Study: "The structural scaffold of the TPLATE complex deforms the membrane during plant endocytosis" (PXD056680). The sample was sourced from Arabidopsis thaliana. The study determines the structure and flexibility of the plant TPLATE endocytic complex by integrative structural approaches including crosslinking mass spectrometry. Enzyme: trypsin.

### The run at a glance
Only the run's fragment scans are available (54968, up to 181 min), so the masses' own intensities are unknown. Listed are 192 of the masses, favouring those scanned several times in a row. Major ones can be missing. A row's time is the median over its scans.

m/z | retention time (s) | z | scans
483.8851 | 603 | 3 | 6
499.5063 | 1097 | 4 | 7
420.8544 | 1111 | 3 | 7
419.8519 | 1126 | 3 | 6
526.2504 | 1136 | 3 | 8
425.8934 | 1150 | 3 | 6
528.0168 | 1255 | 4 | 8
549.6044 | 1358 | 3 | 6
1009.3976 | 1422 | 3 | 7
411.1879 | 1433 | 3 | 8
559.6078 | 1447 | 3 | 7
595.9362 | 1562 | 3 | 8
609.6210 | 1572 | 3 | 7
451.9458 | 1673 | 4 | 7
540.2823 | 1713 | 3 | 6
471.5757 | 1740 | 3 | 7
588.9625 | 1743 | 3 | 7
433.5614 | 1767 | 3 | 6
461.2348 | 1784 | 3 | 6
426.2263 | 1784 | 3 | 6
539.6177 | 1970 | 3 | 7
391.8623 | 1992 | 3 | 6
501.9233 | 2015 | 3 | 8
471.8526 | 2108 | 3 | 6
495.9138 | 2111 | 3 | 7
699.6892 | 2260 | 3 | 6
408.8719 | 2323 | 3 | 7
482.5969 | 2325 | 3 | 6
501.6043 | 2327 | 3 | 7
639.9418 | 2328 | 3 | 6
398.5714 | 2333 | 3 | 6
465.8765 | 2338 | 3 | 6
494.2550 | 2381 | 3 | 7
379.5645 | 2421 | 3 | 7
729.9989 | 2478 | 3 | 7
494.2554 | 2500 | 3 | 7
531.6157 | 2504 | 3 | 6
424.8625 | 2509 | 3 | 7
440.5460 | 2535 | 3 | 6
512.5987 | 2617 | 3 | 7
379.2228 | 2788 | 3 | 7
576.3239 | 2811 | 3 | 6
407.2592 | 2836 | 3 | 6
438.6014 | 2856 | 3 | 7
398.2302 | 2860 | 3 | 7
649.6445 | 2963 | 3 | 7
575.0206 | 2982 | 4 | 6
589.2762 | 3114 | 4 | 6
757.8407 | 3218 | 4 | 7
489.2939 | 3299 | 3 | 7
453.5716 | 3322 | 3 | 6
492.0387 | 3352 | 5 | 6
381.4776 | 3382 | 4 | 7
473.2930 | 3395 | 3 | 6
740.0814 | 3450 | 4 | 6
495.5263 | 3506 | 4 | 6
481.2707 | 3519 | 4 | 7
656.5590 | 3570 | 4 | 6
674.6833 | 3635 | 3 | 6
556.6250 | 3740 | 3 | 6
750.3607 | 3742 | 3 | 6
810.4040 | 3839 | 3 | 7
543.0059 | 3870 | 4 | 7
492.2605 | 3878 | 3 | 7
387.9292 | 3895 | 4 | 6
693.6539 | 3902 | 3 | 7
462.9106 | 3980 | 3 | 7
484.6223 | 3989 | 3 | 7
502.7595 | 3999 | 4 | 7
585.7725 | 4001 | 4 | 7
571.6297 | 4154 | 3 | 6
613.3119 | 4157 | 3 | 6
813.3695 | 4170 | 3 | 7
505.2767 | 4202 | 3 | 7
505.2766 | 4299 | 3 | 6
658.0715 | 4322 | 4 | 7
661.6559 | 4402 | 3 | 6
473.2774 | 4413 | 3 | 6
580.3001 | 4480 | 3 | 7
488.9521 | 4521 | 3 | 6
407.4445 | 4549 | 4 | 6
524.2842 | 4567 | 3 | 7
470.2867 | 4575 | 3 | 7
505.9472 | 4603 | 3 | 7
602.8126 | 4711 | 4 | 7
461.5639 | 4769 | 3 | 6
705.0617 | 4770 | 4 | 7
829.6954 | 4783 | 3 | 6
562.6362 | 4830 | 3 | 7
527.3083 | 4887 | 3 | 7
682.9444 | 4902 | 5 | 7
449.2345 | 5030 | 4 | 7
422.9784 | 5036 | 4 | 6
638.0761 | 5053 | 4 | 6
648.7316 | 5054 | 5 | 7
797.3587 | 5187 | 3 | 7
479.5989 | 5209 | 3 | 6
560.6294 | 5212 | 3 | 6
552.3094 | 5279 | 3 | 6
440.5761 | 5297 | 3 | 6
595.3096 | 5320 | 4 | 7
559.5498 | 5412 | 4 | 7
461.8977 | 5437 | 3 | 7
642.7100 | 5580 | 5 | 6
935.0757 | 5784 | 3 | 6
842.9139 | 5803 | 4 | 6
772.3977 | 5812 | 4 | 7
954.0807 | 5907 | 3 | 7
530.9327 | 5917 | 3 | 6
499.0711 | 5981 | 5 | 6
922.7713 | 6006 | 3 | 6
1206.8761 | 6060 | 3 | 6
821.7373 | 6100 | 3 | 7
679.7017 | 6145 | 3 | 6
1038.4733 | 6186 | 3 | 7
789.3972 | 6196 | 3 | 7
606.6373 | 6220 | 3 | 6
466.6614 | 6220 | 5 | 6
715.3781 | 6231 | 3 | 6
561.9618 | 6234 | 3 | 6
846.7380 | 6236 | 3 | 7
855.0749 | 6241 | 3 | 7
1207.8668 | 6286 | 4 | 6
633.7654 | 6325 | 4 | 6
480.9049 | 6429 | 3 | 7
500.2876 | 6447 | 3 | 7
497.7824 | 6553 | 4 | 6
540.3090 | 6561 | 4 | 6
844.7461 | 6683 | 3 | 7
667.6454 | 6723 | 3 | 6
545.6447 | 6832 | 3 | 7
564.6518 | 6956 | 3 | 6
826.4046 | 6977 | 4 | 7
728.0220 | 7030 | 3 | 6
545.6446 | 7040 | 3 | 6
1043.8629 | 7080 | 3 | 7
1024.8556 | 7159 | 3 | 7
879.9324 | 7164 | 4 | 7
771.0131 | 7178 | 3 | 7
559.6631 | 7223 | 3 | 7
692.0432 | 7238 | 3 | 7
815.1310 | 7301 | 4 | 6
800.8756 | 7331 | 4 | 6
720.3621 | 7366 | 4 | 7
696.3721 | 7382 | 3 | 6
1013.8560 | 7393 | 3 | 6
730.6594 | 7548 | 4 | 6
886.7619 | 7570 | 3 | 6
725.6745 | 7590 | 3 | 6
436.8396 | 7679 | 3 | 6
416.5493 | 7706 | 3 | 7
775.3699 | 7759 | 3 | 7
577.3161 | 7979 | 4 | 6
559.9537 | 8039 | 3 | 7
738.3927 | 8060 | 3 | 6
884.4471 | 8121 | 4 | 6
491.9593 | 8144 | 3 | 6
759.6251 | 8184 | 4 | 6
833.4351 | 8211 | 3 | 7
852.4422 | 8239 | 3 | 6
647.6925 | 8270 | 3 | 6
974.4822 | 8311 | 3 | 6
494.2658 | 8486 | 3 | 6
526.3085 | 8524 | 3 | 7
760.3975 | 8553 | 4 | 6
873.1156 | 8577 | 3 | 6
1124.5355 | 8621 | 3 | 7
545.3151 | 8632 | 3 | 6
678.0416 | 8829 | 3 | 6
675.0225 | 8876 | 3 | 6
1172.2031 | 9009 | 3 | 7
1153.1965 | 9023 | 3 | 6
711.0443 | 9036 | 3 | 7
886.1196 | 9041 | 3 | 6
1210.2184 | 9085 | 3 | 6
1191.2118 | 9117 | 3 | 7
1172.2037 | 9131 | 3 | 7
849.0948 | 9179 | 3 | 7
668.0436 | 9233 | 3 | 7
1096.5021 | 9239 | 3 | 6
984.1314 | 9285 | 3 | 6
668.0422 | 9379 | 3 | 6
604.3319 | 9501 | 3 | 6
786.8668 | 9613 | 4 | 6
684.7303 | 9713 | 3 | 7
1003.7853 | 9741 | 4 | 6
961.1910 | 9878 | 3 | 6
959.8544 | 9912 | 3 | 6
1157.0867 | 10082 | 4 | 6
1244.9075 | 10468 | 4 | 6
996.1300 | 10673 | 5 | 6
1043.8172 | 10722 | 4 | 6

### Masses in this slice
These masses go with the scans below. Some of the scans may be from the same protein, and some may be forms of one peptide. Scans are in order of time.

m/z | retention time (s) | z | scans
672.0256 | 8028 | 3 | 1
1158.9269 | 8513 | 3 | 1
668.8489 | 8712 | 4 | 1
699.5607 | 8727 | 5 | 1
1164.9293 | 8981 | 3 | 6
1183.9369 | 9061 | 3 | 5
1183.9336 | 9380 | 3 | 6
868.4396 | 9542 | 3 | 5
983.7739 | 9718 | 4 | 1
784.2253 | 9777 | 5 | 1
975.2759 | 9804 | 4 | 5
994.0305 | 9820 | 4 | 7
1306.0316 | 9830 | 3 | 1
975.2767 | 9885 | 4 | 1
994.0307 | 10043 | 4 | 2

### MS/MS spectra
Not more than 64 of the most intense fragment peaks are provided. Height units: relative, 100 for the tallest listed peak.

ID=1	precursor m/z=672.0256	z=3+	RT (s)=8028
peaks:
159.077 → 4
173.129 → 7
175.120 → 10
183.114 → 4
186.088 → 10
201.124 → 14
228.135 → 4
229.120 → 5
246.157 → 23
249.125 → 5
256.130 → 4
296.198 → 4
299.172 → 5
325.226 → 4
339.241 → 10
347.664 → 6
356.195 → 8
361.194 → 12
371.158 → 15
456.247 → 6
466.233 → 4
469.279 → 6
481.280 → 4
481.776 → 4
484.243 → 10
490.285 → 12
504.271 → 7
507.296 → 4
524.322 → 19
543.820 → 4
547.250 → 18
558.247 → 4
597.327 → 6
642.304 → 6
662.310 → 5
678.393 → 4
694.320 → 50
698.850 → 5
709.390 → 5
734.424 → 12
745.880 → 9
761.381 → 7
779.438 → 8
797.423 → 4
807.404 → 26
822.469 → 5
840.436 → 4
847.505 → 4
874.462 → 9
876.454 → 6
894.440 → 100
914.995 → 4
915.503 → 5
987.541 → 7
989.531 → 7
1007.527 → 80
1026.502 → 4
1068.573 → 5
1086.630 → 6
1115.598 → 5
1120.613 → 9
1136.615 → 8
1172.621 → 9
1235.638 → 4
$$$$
Possible sequences:
- GQKPLPGTDIISLFE[Carbamidomethyl]DAR, 0.50
- GQKPLPGTDIISLFED[Carbamidomethyl]AR, 0.20
- something unlisted, 0.30
Positional isomers that this scan does not fully resolve.
From: Protein TPLATE (TPLATE, F4J8D3), if the peptide is right
Assigned peaks (top candidate): 175.120 -> y1 +R, 246.157 -> y2 +A, 547.250 -> y4 +E[Carbamidomethyl]D, 694.320 -> y5 +F, 347.664 -> y5²⁺, 807.404 -> y6 +L, 894.440 -> y7 +S, 1007.527 -> y8 +I, 1120.613 -> y9 +I, 1235.638 -> y10 +D, 745.880 -> y13²⁺ +PGT, 914.995 -> y16²⁺ +KPL, 186.088 -> b2 +GQ, 524.322 -> b5 +KPL, 678.393 -> b7 +PG, 779.438 -> b8 +T, 734.424 -> b14²⁺, 507.296 -> b5-NH3, 876.454 -> b9-H2O, 989.531 -> b10-H2O, 159.077 -> internal GT, 173.129 -> internal IS-CO, 183.114 -> internal IS-H2O, 201.124 -> internal IS, 229.120 -> internal DI, 256.130 -> internal PGT, 339.241 -> internal KPL, 371.158 -> internal PGTD, 484.243 -> internal PGTDI, 597.327 -> internal PGTDII, 915.503 -> y16²⁺ isotope

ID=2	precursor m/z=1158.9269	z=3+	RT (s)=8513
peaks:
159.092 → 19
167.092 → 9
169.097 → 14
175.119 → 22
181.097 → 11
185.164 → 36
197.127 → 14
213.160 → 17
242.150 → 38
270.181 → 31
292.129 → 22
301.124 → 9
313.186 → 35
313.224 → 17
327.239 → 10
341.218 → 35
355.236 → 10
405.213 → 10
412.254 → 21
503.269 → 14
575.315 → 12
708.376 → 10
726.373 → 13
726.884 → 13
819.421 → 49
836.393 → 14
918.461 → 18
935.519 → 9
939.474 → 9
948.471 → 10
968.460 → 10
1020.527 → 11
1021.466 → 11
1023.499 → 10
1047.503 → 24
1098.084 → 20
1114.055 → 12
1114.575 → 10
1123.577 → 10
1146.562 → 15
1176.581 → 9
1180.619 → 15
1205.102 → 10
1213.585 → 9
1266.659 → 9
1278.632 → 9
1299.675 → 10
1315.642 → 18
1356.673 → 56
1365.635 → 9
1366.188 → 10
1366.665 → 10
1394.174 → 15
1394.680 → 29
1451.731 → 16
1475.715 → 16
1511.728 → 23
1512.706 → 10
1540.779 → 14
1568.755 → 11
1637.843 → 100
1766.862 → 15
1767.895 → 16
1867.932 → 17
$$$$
Possible sequences:
- VIGALAYGTGYGALNWTEPALE[Dehydrated]VVEVC[Carbamidomethyl]RPC[Carbamidomethyl]VK, 0.85
- something unlisted, 0.15
From: Protein TPLATE (TPLATE, F4J8D3)
Assigned peaks: 503.269 -> y4, 918.461 -> y7 +VC[Carbamidomethyl]R, 1047.503 -> y8 +E, 1146.562 -> y9 +V, 1356.673 -> y11 +E[Dehydrated]V, 1540.779 -> y13 +AL, 1637.843 -> y14 +P, 819.421 -> y14²⁺, 1766.862 -> y15 +E, 1867.932 -> y16 +T, 1176.581 -> y20²⁺, 1205.102 -> y21²⁺ +G, 1394.174 -> y25²⁺, 1475.715 -> y26²⁺ +Y, 213.160 -> b2 +VI, 270.181 -> b3 +G, 341.218 -> b4 +A, 1123.577 -> b12, 1451.731 -> y12-H2O, 726.373 -> y12-H2O²⁺, 185.164 -> a2, 313.224 -> a4, 169.097 -> internal PA, 242.150 -> internal IGA, 292.129 -> internal AYG, 313.186 -> internal GALA, 355.236 -> internal IGAL, 405.213 -> internal LAYG, 159.092 -> immonium W, 1394.680 -> y25²⁺ isotope

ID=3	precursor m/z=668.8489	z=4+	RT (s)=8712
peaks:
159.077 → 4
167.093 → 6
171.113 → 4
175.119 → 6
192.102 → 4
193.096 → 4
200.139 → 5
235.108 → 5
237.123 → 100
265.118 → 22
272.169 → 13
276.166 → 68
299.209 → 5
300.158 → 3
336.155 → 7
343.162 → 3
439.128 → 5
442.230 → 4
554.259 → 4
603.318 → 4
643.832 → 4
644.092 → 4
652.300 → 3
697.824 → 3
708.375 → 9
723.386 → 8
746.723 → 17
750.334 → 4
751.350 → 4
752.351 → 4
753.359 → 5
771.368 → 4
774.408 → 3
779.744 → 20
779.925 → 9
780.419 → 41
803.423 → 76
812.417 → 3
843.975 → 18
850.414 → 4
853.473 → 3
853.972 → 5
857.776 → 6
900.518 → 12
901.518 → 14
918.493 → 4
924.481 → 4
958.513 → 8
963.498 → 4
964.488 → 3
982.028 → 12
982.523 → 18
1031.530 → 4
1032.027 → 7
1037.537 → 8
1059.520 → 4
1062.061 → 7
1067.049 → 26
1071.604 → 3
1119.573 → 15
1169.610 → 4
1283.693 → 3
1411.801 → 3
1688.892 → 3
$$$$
Possible sequences:
- TYAVDC[Carbamidomethyl]YLKLLVRLC[Carbamidomethyl]HIYDTR, 0.99
From: Protein TPLATE (TPLATE, F4J8D3)
Assigned peaks: 175.119 -> y1 +R, 276.166 -> y2 +T, 554.259 -> y4 +YD, 723.386 -> y11²⁺, 779.925 -> y12²⁺ +L, 843.975 -> y13²⁺ +K, 900.518 -> y14²⁺ +L, 1062.061 -> y16²⁺ +C[Carbamidomethyl]Y, 708.375 -> y16³⁺, 1119.573 -> y17²⁺ +D, 746.723 -> y17³⁺, 779.744 -> y18³⁺ +V, 803.423 -> y19³⁺ +A, 857.776 -> y20³⁺ +Y, 265.118 -> b2 +TY, 336.155 -> b3 +A, 237.123 -> a2, 171.113 -> internal AV, 235.108 -> internal YA, 439.128 -> internal DC[Carbamidomethyl]Y

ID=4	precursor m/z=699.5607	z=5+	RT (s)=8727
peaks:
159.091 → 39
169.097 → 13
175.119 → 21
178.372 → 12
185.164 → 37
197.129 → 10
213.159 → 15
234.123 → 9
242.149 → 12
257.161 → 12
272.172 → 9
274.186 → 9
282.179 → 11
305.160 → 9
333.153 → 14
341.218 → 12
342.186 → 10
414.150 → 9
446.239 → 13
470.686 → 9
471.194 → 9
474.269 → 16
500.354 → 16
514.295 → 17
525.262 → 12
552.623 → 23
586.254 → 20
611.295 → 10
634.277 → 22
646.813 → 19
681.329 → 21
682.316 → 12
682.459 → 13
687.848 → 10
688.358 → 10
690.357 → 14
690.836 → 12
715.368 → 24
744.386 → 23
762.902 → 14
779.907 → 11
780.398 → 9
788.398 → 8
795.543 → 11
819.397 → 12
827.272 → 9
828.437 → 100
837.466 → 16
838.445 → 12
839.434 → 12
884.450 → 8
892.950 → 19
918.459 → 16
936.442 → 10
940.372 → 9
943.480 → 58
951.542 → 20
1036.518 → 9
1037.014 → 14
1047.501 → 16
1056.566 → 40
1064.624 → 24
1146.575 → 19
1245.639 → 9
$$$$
Possible sequences:
- VIGALAYGTGYGALNWTEPALEVVEVC[Carbamidomethyl]RPC[Carbamidomethyl]VK picked at isotope +1, 0.90
From: Protein TPLATE (TPLATE, F4J8D3)
Assigned peaks: 819.397 -> y6, 918.459 -> y7 +V, 1047.501 -> y8 +E, 1146.575 -> y9 +V, 1245.639 -> y10 +V, 687.848 -> y11²⁺ +E, 744.386 -> y12²⁺ +L, 779.907 -> y13²⁺ +A, 828.437 -> y14²⁺ +P, 552.623 -> y14³⁺, 892.950 -> y15²⁺ +E, 943.480 -> y16²⁺ +T, 1036.518 -> y17²⁺ +W, 213.159 -> b2 +VI, 341.218 -> b4 +GA, 884.450 -> y15-NH3²⁺, 185.164 -> a2, 169.097 -> internal PA, 242.149 -> internal IGA, 282.179 -> internal PAL, 159.091 -> immonium W, 1037.014 -> y17²⁺ isotope

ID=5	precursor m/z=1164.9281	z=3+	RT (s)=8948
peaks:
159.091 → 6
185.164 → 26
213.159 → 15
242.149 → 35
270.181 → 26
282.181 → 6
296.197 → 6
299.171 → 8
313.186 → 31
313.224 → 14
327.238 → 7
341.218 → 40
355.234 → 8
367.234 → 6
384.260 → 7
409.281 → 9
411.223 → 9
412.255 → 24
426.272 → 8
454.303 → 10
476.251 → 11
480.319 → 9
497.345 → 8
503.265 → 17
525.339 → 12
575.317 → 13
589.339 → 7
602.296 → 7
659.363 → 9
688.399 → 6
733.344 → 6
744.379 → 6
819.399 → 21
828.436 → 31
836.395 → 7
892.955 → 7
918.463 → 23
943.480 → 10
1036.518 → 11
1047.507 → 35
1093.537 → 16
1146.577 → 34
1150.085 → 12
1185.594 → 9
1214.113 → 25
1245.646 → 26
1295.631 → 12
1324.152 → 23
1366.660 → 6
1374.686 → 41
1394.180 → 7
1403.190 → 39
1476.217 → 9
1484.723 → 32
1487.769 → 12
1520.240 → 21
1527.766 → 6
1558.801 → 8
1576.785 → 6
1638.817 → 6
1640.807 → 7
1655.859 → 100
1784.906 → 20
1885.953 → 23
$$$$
Compared with scan 2, the neutral mass is about 18.00 Da heavier. Shared peaks include scan 2's b2, b3, b4, y4, y7, y8 and y9. Moved by the same mass, divided by the ion's charge: scan 2's y11 to 1374.686, y13 to 1558.801, y14 to 1655.859, y14²⁺ to 828.436, y16 to 1885.953.
Possible sequences:
- VIGALAYGTGYGALNWTEPALEVVEVC[Carbamidomethyl]RPC[Carbamidomethyl]VK, 0.99
From: Protein TPLATE (TPLATE, F4J8D3)
Assigned peaks: 503.265 -> y4, 659.363 -> y5 +R, 819.399 -> y6 +C[Carbamidomethyl], 918.463 -> y7 +V, 1047.507 -> y8 +E, 1146.577 -> y9 +V, 1245.646 -> y10 +V, 1374.686 -> y11 +E, 1487.769 -> y12 +L, 1558.801 -> y13 +A, 1655.859 -> y14 +P, 828.436 -> y14²⁺, 1784.906 -> y15 +E, 892.955 -> y15²⁺, 1885.953 -> y16 +T, 943.480 -> y16²⁺, 1036.518 -> y17²⁺ +W, 1093.537 -> y18²⁺ +N, 1150.085 -> y19²⁺ +L, 1185.594 -> y20²⁺ +A, 1214.113 -> y21²⁺ +G, 1295.631 -> y22²⁺ +Y, 1324.152 -> y23²⁺ +G, 1403.190 -> y25²⁺ +GT, 1484.723 -> y26²⁺ +Y, 1520.240 -> y27²⁺ +A, 1576.785 -> y28²⁺ +L, 1640.807 -> y30²⁺ +GA, 213.159 -> b2 +VI, 270.181 -> b3 +G, 341.218 -> b4 +A, 454.303 -> b5 +L, 525.339 -> b6 +A, 688.399 -> b7 +Y, 1394.180 -> y25-H2O²⁺, 1476.217 -> y26-NH3²⁺, 185.164 -> a2, 313.224 -> a4, 497.345 -> a6, 242.149 -> internal IGA, 282.181 -> internal PAL, 299.171 -> internal ALN, 313.186 -> internal GALA, 355.234 -> internal IGAL, 411.223 -> internal EPAL, 159.091 -> immonium W

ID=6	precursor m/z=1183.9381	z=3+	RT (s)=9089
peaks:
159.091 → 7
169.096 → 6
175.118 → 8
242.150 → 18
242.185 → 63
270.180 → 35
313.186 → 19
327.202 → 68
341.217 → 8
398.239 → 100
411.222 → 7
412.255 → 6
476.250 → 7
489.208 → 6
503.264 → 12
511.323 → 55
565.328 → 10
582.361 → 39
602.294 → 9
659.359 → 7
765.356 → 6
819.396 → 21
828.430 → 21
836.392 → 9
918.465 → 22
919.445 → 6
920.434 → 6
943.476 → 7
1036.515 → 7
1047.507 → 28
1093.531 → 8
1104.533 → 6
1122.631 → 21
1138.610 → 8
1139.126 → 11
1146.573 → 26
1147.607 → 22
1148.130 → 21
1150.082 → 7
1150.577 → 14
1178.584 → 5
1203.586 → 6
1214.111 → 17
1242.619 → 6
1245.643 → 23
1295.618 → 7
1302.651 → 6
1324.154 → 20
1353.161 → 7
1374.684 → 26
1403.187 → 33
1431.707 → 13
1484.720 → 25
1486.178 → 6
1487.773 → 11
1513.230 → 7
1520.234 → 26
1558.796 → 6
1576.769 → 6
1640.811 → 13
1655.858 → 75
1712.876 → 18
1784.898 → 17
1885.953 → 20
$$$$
Compared with scan 5, the neutral mass is about 57.03 Da heavier. The peaks in common include that scan's y19²⁺, y21²⁺, y23²⁺, y25²⁺, y26²⁺, y27²⁺, y28²⁺ and y30²⁺. Shifted by that mass: that scan's b3 to 327.202, b4 to 398.239, b5 to 511.323, b6 to 582.361.
Possible sequences:
- [Carbamidomethyl]-VIGALAYGTGYGALNWTEPALEVVEVC[Carbamidomethyl]RPC[Carbamidomethyl]VK, 0.75
- something unlisted, 0.25
From: Protein TPLATE (TPLATE, F4J8D3), if the peptide is right
Assigned peaks: 503.264 -> y4, 659.359 -> y5 +R, 819.396 -> y6 +C[Carbamidomethyl], 918.465 -> y7 +V, 1047.507 -> y8 +E, 1146.573 -> y9 +V, 1245.643 -> y10 +V, 1374.684 -> y11 +E, 1487.773 -> y12 +L, 1558.796 -> y13 +A, 1655.858 -> y14 +P, 828.430 -> y14²⁺, 1784.898 -> y15 +E, 1885.953 -> y16 +T, 943.476 -> y16²⁺, 1036.515 -> y17²⁺ +W, 1093.531 -> y18²⁺ +N, 1150.082 -> y19²⁺ +L, 1214.111 -> y21²⁺ +GA, 1324.154 -> y23²⁺ +GY, 1403.187 -> y25²⁺ +GT, 1484.720 -> y26²⁺ +Y, 1520.234 -> y27²⁺ +A, 1576.769 -> y28²⁺ +L, 1640.811 -> y30²⁺ +GA, 270.180 -> b2 +[Carbamidomethyl]-VI, 327.202 -> b3 +G, 398.239 -> b4 +A, 511.323 -> b5 +L, 582.361 -> b6 +A, 242.185 -> a2, 169.096 -> internal PA, 242.150 -> internal IGA, 313.186 -> internal GALA, 411.222 -> internal EPAL, 159.091 -> immonium W, 1150.577 -> y19²⁺ isotope

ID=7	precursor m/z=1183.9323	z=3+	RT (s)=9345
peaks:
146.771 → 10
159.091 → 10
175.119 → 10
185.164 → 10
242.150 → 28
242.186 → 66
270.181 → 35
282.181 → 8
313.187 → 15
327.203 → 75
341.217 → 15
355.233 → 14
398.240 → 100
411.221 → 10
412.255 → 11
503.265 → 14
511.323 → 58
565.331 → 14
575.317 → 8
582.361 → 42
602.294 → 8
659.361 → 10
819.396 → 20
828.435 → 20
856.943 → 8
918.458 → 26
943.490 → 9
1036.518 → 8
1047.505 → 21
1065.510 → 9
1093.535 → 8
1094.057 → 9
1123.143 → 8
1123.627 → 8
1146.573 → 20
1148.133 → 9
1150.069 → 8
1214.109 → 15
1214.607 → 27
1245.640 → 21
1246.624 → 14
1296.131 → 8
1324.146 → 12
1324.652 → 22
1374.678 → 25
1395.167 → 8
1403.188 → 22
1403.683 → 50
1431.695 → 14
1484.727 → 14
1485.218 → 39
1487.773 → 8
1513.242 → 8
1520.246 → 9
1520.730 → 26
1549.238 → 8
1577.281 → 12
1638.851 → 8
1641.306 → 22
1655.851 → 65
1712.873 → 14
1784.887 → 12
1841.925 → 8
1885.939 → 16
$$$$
Against scan 5, this peptide measures about 57.01 Da heavier. The peaks in common include that scan's y17²⁺, y18²⁺, y19²⁺, y21²⁺, y23²⁺, y25²⁺, y26²⁺ and y27²⁺. Shifted by that mass: scan 5's b3 to 327.203, b4 to 398.240, b5 to 511.323, b6 to 582.361.
Possible sequences:
- [Carbamidomethyl]-VIGALAYGTGYGALNWTEPALEVVEVC[Carbamidomethyl]RPC[Carbamidomethyl]VK, 0.75
- something unlisted, 0.25
From: Protein TPLATE (TPLATE, F4J8D3), if the peptide is right
Assigned peaks: 503.265 -> y4, 659.361 -> y5 +R, 819.396 -> y6 +C[Carbamidomethyl], 918.458 -> y7 +V, 1047.505 -> y8 +E, 1146.573 -> y9 +V, 1245.640 -> y10 +V, 1374.678 -> y11 +E, 1487.773 -> y12 +L, 1655.851 -> y14 +PA, 828.435 -> y14²⁺, 1784.887 -> y15 +E, 1885.939 -> y16 +T, 943.490 -> y16²⁺, 1036.518 -> y17²⁺ +W, 1093.535 -> y18²⁺ +N, 1150.069 -> y19²⁺ +L, 1214.109 -> y21²⁺ +GA, 1324.146 -> y23²⁺ +GY, 1403.188 -> y25²⁺ +GT, 1484.727 -> y26²⁺ +Y, 1520.246 -> y27²⁺ +A, 270.181 -> b2 +[Carbamidomethyl]-VI, 327.203 -> b3 +G, 398.240 -> b4 +A, 511.323 -> b5 +L, 582.361 -> b6 +A, 1638.851 -> y14-NH3, 242.186 -> a2, 242.150 -> internal IGA, 282.181 -> internal PAL, 313.187 -> internal GALA, 355.233 -> internal IGAL, 411.221 -> internal EPAL, 159.091 -> immonium W, 1214.607 -> y21²⁺ isotope, 1324.652 -> y23²⁺ isotope, 1403.683 -> y25²⁺ isotope, 1485.218 -> y26²⁺ isotope

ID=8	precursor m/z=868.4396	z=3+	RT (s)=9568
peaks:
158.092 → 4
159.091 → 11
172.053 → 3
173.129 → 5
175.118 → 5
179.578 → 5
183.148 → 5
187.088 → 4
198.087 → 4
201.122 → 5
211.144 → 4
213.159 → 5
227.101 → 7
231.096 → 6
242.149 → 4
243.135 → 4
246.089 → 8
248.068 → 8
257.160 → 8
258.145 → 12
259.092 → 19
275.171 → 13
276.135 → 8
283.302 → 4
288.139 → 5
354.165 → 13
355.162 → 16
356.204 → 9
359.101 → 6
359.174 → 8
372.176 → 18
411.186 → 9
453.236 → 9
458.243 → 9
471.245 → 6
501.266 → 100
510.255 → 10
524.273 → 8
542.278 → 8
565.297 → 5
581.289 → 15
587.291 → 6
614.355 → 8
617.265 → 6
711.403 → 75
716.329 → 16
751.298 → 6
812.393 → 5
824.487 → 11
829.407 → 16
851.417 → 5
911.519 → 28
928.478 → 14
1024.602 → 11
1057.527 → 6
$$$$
Possible sequences: unassigned

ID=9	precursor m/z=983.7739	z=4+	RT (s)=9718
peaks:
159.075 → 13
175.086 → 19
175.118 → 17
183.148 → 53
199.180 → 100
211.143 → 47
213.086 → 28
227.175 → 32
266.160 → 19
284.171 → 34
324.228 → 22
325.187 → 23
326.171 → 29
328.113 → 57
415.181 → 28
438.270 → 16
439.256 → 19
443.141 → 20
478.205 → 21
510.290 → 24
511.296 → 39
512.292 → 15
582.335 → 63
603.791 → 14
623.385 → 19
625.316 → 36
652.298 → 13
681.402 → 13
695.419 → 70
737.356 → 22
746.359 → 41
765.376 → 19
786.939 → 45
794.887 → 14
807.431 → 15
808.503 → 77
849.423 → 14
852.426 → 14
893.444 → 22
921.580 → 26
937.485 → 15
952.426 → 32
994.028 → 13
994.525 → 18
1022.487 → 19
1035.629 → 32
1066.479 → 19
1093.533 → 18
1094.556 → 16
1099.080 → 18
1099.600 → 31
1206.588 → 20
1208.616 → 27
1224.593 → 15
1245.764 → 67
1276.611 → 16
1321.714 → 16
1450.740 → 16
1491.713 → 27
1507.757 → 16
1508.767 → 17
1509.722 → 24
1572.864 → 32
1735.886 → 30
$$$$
Possible sequences:
- LIW[Oxidation]TIAEHIDLEGLDPLLADDPDDPLNIIIANIHK, 0.70
- something unlisted, 0.30
From: Protein TPLATE (TPLATE, F4J8D3), if the peptide is right
Assigned peaks: 284.171 -> y2 +HK, 511.296 -> y4 +NI, 582.335 -> y5 +A, 695.419 -> y6 +I, 808.503 -> y7 +I, 921.580 -> y8 +I, 1035.629 -> y9 +N, 1245.764 -> y11 +PL, 623.385 -> y11²⁺, 1572.864 -> y14 +PDD, 786.939 -> y14²⁺, 937.485 -> y17²⁺ +ADD, 625.316 -> y17³⁺, 994.028 -> y18²⁺ +L, 1099.080 -> y20²⁺ +PL, 227.175 -> b2 +LI, 1208.616 -> b10, 1321.714 -> b11 +L, 1450.740 -> b12 +E, 1507.757 -> b13 +G, 1735.886 -> b15 +LD, 266.160 -> y2-H2O, 893.444 -> y16-NH3²⁺, 512.292 -> b4-H2O, 199.180 -> a2, 183.148 -> internal PL-CO, 211.143 -> internal PL, 213.086 -> internal DP, 324.228 -> internal PLL, 325.187 -> internal PLN, 326.171 -> internal LDP, 328.113 -> internal DDP, 415.181 -> internal DLEG, 438.270 -> internal PLNI, 439.256 -> internal LDPL, 443.141 -> internal DDPD, 510.290 -> internal PLLAD, 994.525 -> y18²⁺ isotope, 1508.767 -> b13 isotope

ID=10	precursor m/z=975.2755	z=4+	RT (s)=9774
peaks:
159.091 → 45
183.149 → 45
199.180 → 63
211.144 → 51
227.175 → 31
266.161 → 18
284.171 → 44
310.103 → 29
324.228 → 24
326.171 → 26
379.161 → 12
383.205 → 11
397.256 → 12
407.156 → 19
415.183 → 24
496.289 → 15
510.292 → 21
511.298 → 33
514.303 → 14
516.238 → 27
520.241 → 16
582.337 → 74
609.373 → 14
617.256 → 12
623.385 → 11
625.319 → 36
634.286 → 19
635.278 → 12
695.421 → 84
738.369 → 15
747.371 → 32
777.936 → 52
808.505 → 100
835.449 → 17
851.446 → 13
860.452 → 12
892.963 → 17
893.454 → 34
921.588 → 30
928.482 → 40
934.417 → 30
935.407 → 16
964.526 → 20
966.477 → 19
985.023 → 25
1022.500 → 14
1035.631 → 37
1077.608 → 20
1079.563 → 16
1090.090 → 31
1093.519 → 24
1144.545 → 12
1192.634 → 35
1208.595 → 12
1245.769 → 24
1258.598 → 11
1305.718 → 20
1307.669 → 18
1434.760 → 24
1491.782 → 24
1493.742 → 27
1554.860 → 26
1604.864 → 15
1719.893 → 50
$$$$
Possible sequences:
- LIWTIAEHIDLEGLDPLLADDPD[Dehydrated]DPLNIIIANIHK, 0.45
- LIWTIAEHIDLEGLDPLLADDPDD[Dehydrated]PLNIIIANIHK, 0.45
Positional isomers that this scan does not fully resolve.
From: Protein TPLATE (TPLATE, F4J8D3)
Assigned peaks (top candidate): 284.171 -> y2 +HK, 397.256 -> y3 +I, 511.298 -> y4 +N, 582.337 -> y5 +A, 695.421 -> y6 +I, 808.505 -> y7 +I, 921.588 -> y8 +I, 1035.631 -> y9 +N, 1245.769 -> y11 +PL, 623.385 -> y11²⁺, 1554.860 -> y14 +PD[Dehydrated]D, 777.936 -> y14²⁺, 835.449 -> y15²⁺ +D, 892.963 -> y16²⁺ +D, 928.482 -> y17²⁺ +A, 985.023 -> y18²⁺ +L, 1090.090 -> y20²⁺ +PL, 227.175 -> b2 +LI, 514.303 -> b4 +WT, 964.526 -> b8, 1077.608 -> b9 +I, 1192.634 -> b10 +D, 1305.718 -> b11 +L, 1434.760 -> b12 +E, 1491.782 -> b13 +G, 1604.864 -> b14 +L, 1719.893 -> b15 +D, 860.452 -> b15²⁺, 266.161 -> y2-H2O, 496.289 -> b4-H2O, 609.373 -> b5-H2O, 851.446 -> b15-H2O²⁺, 199.180 -> a2, 183.149 -> internal PL-CO, 211.144 -> internal PL, 310.103 -> internal DPD[Dehydrated], 324.228 -> internal PLL, 326.171 -> internal LDP, 407.156 -> internal PD[Dehydrated]DP, 415.183 -> internal DLEG, 510.292 -> internal PLLAD, 520.241 -> internal PD[Dehydrated]DPL, 625.319 -> internal PLLADD, 634.286 -> internal PD[Dehydrated]DPLN, 159.091 -> immonium W

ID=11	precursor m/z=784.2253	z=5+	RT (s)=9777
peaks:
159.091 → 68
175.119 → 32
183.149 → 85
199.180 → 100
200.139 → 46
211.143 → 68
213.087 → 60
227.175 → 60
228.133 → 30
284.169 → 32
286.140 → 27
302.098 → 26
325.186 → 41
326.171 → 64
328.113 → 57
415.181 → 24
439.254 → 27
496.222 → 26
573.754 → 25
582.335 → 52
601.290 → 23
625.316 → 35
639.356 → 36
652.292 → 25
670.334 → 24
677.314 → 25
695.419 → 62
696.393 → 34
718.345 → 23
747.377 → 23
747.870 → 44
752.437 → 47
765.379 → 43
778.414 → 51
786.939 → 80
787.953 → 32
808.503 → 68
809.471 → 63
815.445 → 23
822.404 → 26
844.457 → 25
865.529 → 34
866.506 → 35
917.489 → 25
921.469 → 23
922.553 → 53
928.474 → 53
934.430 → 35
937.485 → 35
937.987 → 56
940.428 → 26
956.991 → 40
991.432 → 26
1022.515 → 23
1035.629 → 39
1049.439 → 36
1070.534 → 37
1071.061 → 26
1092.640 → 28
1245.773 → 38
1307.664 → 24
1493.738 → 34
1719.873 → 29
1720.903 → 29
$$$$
Possible sequences:
- LIWTIAEHIDLEGLDPLLADDPDDPLNIIIANIHK picked at isotope +1, 0.90
From: Protein TPLATE (TPLATE, F4J8D3)
Assigned peaks: 284.169 -> y2 +HK, 582.335 -> y5 +ANI, 695.419 -> y6 +I, 808.503 -> y7 +I, 1035.629 -> y9 +NI, 1245.773 -> y11 +PL, 786.939 -> y14²⁺ +PDD, 844.457 -> y15²⁺ +D, 937.485 -> y17²⁺ +AD, 227.175 -> b2 +LI, 928.474 -> y17-H2O²⁺, 199.180 -> a2, 286.140 -> internal GLD, 302.098 -> internal ADD, 325.186 -> internal PLN, 326.171 -> internal LDP, 328.113 -> internal DDP, 415.181 -> internal DLEG, 439.254 -> internal LDPL, 625.316 -> internal PLLADD, 652.292 -> internal PDDPLN, 159.091 -> immonium W, 937.987 -> y17²⁺ isotope

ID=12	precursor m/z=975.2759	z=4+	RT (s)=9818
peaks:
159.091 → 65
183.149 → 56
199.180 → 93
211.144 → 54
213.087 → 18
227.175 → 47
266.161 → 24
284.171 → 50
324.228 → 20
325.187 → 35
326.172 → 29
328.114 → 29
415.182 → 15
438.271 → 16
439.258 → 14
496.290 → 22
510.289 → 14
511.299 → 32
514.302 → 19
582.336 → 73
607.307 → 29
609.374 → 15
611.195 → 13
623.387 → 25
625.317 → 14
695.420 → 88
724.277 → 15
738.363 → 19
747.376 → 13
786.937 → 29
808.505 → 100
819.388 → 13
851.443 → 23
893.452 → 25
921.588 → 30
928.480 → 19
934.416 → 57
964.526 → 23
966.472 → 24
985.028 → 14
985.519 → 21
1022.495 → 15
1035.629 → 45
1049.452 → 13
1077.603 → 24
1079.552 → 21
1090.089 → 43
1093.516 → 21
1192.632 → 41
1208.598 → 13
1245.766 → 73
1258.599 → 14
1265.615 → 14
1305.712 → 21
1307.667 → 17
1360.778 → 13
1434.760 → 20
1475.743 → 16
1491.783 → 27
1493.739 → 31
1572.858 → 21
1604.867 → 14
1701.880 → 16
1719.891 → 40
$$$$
Possible sequences:
- LIWTIAEHIDLEGLDPLLAD[Dehydrated]DPDDPLNIIIANIHK, 0.45
- LIWTIAEHIDLEGLDPLLADD[Dehydrated]PDDPLNIIIANIHK, 0.45
Positional isomers that this scan does not fully resolve.
From: Protein TPLATE (TPLATE, F4J8D3)
Assigned peaks (top candidate): 284.171 -> y2 +HK, 511.299 -> y4 +NI, 582.336 -> y5 +A, 695.420 -> y6 +I, 808.505 -> y7 +I, 921.588 -> y8 +I, 1035.629 -> y9 +N, 1245.766 -> y11 +PL, 623.387 -> y11²⁺, 786.937 -> y14²⁺ +PDD, 928.480 -> y17²⁺ +AD[Dehydrated]D, 985.028 -> y18²⁺ +L, 1090.089 -> y20²⁺ +PL, 227.175 -> b2 +LI, 514.302 -> b4 +WT, 964.526 -> b8, 1077.603 -> b9 +I, 1192.632 -> b10 +D, 1305.712 -> b11 +L, 1434.760 -> b12 +E, 1491.783 -> b13 +G, 1604.867 -> b14 +L, 1719.891 -> b15 +D, 266.161 -> y2-H2O, 496.290 -> b4-H2O, 609.374 -> b5-H2O, 1701.880 -> b15-H2O, 851.443 -> b15-H2O²⁺, 199.180 -> a2, 183.149 -> internal PL-CO, 211.144 -> internal PL, 213.087 -> internal DP, 324.228 -> internal PLL, 325.187 -> internal PLN, 326.172 -> internal LDP, 328.114 -> internal DPD, 415.182 -> internal DLEG, 438.271 -> internal PLNI, 607.307 -> internal PLLAD[Dehydrated]D, 159.091 -> immonium W

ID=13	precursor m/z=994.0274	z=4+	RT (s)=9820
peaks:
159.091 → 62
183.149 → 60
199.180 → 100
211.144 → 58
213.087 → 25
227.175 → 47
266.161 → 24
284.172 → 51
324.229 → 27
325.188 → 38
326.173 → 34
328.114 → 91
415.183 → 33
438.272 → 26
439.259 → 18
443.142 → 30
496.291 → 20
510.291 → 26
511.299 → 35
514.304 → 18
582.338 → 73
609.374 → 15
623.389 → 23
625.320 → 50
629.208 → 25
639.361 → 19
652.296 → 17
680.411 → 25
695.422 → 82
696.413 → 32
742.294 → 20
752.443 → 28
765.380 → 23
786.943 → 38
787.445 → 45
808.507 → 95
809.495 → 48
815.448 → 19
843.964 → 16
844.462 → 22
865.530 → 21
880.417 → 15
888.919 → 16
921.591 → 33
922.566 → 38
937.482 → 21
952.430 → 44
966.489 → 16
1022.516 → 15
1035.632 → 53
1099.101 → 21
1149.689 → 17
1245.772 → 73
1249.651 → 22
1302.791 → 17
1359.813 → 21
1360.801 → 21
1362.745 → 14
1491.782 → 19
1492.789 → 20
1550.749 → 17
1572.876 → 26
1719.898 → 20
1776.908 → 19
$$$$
Possible sequences:
- LIWTIAEH[Carbamidomethyl]IDLEGLDPLLADDPDDPLNIIIANIHK, 0.55
- LIWTIAE[Carbamidomethyl]HIDLEGLDPLLADDPDDPLNIIIANIHK, 0.15
- LIWTIAEHID[Carbamidomethyl]LEGLDPLLADDPDDPLNIIIANIHK, 0.05
- something unlisted, 0.25
Positional isomers that this scan does not fully resolve.
From: Protein TPLATE (TPLATE, F4J8D3), if the peptide is right
Assigned peaks (top candidate): 284.172 -> y2 +HK, 511.299 -> y4 +NI, 582.338 -> y5 +A, 695.422 -> y6 +I, 808.507 -> y7 +I, 921.591 -> y8 +I, 1035.632 -> y9 +N, 1245.772 -> y11 +PL, 623.389 -> y11²⁺, 1360.801 -> y12 +D, 1572.876 -> y14 +PD, 786.943 -> y14²⁺, 844.462 -> y15²⁺ +D, 1099.101 -> y20²⁺, 227.175 -> b2 +LI, 514.304 -> b4 +WT, 1249.651 -> b10, 1362.745 -> b11 +L, 1491.782 -> b12 +E, 1776.908 -> b15 +GLD, 937.482 -> b16²⁺ +P, 266.161 -> y2-H2O, 496.291 -> b4-H2O, 609.374 -> b5-H2O, 680.411 -> b6-H2O, 199.180 -> a2, 183.149 -> internal PL-CO, 211.144 -> internal PL, 213.087 -> internal DP, 324.229 -> internal PLL, 325.188 -> internal PLN, 326.173 -> internal LDP, 328.114 -> internal DDP, 415.183 -> internal DLEG, 438.272 -> internal PLNI, 439.259 -> internal LDPL, 443.142 -> internal DDPD, 510.291 -> internal PLLAD, 625.320 -> internal PLLADD, 652.296 -> internal PDDPLN, 159.091 -> immonium W, 787.445 -> y14²⁺ isotope, 1492.789 -> b12 isotope

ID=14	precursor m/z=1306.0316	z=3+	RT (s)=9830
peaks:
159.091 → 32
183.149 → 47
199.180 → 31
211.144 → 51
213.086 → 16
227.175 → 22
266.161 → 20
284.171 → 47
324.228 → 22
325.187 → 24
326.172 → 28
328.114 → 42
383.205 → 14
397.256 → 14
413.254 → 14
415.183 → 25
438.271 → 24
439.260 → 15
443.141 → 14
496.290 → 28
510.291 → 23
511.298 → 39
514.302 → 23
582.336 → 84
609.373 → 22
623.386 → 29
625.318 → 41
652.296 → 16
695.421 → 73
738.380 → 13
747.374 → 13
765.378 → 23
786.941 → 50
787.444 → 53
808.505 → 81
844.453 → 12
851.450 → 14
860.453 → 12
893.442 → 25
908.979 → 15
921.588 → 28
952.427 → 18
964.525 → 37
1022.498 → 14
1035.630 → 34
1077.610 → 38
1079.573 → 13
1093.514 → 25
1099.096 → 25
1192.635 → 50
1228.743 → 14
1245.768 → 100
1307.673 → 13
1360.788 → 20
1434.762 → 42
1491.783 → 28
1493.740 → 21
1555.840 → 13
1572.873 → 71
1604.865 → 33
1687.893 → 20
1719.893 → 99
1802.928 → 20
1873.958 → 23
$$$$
Possible sequences:
- LIWTIAEHIDLEGLDPLLADDPDDPLNIIIANIHK, 0.99
From: Protein TPLATE (TPLATE, F4J8D3)
Assigned peaks: 284.171 -> y2 +HK, 397.256 -> y3 +I, 511.298 -> y4 +N, 582.336 -> y5 +A, 695.421 -> y6 +I, 808.505 -> y7 +I, 921.588 -> y8 +I, 1035.630 -> y9 +N, 1245.768 -> y11 +PL, 623.386 -> y11²⁺, 1360.788 -> y12 +D, 1572.873 -> y14 +PD, 786.941 -> y14²⁺, 1687.893 -> y15 +D, 844.453 -> y15²⁺, 1802.928 -> y16 +D, 1873.958 -> y17 +A, 1099.096 -> y20²⁺ +PLL, 227.175 -> b2 +LI, 413.254 -> b3 +W, 514.302 -> b4 +T, 964.525 -> b8, 1077.610 -> b9 +I, 1192.635 -> b10 +D, 1434.762 -> b12 +LE, 1491.783 -> b13 +G, 1604.865 -> b14 +L, 1719.893 -> b15 +D, 860.453 -> b15²⁺, 908.979 -> b16²⁺ +P, 266.161 -> y2-H2O, 1228.743 -> y11-NH3, 1555.840 -> y14-NH3, 496.290 -> b4-H2O, 609.373 -> b5-H2O, 851.450 -> b15-H2O²⁺, 199.180 -> a2, 183.149 -> internal PL-CO, 211.144 -> internal PL, 213.086 -> internal DP, 324.228 -> internal PLL, 325.187 -> internal PLN, 326.172 -> internal LDP, 328.114 -> internal DDP, 415.183 -> internal DLEG, 438.271 -> internal PLNI, 443.141 -> internal DDPD, 510.291 -> internal PLLAD, 625.318 -> internal PLLADD, 652.296 -> internal PDDPLN, 159.091 -> immonium W, 787.444 -> y14²⁺ isotope

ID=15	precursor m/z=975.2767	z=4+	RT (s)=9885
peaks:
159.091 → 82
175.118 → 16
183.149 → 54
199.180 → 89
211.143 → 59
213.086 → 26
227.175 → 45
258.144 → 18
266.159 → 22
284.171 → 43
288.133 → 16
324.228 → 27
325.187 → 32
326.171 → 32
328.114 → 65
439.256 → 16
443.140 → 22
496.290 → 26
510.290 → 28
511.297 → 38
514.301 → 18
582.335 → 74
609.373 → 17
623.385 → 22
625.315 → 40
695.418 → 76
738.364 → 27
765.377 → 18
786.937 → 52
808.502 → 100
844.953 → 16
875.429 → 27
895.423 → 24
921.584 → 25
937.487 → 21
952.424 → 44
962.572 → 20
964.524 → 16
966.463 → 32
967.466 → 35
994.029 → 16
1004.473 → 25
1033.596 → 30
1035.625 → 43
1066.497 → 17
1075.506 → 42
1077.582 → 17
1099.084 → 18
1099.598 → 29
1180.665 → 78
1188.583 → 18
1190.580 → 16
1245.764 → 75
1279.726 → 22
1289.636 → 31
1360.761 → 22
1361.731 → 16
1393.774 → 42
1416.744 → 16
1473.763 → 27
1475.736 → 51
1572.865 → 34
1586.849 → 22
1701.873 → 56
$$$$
Possible sequences: no peptide assigned

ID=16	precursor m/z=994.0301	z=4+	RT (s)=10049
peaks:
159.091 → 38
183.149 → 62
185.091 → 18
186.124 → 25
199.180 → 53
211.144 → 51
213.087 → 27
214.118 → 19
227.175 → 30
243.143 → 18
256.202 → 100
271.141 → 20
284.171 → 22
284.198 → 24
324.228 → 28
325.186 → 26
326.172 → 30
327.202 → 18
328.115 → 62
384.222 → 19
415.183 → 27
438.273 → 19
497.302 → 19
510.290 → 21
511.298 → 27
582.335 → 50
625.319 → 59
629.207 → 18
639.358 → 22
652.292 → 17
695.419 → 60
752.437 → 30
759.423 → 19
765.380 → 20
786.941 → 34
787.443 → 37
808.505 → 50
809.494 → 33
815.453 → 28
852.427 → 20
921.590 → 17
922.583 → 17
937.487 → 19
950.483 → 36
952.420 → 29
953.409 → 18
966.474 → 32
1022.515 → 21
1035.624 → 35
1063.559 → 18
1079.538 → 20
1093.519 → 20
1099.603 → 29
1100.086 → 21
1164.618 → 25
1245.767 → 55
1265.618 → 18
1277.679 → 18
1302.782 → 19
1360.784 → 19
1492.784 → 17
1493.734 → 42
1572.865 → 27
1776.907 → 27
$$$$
Possible sequences:
- LIWTIAEH[Carbamidomethyl]IDLEGLDPLLADDPDDPLNIIIANIHK, 0.20
- [Carbamidomethyl]-LIWTIAEHIDLEGLDPLLADDPDDPLNIIIANIHK, 0.05
- LIWTIAE[Carbamidomethyl]HIDLEGLDPLLADDPDDPLNIIIANIHK, 0.05
- something unlisted, 0.70
Positional isomers that this scan does not fully resolve.
From: Protein TPLATE (TPLATE, F4J8D3), if the peptide is right
Assigned peaks (top candidate): 284.171 -> y2 +HK, 511.298 -> y4 +NI, 582.335 -> y5 +A, 695.419 -> y6 +I, 808.505 -> y7 +I, 921.590 -> y8 +I, 1035.624 -> y9 +N, 1245.767 -> y11 +PL, 1360.784 -> y12 +D, 1572.865 -> y14 +PD, 786.941 -> y14²⁺, 625.319 -> y17³⁺ +ADD, 227.175 -> b2 +LI, 1776.907 -> b15, 937.487 -> b16²⁺ +P, 199.180 -> a2, 324.228 -> internal PLL, 325.186 -> internal PLN, 326.172 -> internal LDP, 328.115 -> internal DDP, 415.183 -> internal DLEG, 438.273 -> internal PLNI, 510.290 -> internal PLLAD, 652.292 -> internal PDDPLN, 159.091 -> immonium W, 787.443 -> y14²⁺ isotope

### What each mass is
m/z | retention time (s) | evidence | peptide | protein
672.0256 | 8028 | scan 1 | GQKPLPGTDIISLFE[Carbamidomethyl]DAR (uncertain) | TPLATE, if the peptide is right
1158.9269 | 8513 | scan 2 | VIGALAYGTGYGALNWTEPALE[Dehydrated]VVEVC[Carbamidomethyl]RPC[Carbamidomethyl]VK | TPLATE
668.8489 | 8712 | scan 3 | TYAVDC[Carbamidomethyl]YLKLLVRLC[Carbamidomethyl]HIYDTR | TPLATE
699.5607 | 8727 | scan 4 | VIGALAYGTGYGALNWTEPALEVVEVC[Carbamidomethyl]RPC[Carbamidomethyl]VK picked at isotope +1 | TPLATE
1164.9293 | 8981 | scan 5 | VIGALAYGTGYGALNWTEPALEVVEVC[Carbamidomethyl]RPC[Carbamidomethyl]VK | TPLATE
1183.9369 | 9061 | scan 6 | [Carbamidomethyl]-VIGALAYGTGYGALNWTEPALEVVEVC[Carbamidomethyl]RPC[Carbamidomethyl]VK (uncertain) | TPLATE, if the peptide is right
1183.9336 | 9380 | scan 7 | [Carbamidomethyl]-VIGALAYGTGYGALNWTEPALEVVEVC[Carbamidomethyl]RPC[Carbamidomethyl]VK (uncertain) | TPLATE, if the peptide is right
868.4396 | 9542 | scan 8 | unlabelled | -
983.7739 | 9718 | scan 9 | LIW[Oxidation]TIAEHIDLEGLDPLLADDPDDPLNIIIANIHK (uncertain) | TPLATE, if the peptide is right
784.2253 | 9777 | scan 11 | LIWTIAEHIDLEGLDPLLADDPDDPLNIIIANIHK picked at isotope +1 | TPLATE
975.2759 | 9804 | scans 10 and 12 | LIWTIAEHIDLEGLDPLLADDPD[Dehydrated]DPLNIIIANIHK (site uncertain) | TPLATE
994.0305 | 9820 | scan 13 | LIWTIAEH[Carbamidomethyl]IDLEGLDPLLADDPDDPLNIIIANIHK (uncertain) | TPLATE, if the peptide is right
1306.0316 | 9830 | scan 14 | LIWTIAEHIDLEGLDPLLADDPDDPLNIIIANIHK | TPLATE
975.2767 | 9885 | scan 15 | unlabelled | -
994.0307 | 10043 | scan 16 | LIWTIAEH[Carbamidomethyl]IDLEGLDPLLADDPDDPLNIIIANIHK (only a guess) | TPLATE, if the peptide is right

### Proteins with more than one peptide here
- Scans 2, 3, 4, 5, 10, 11, 12 and 14: 3 peptides of Protein TPLATE (TPLATE, F4J8D3). These scans cover residues 485-516, 523-543 and 587-621 of its 1176 residues. Scans 1, 6, 7, 9, 13 and 16 may belong here too.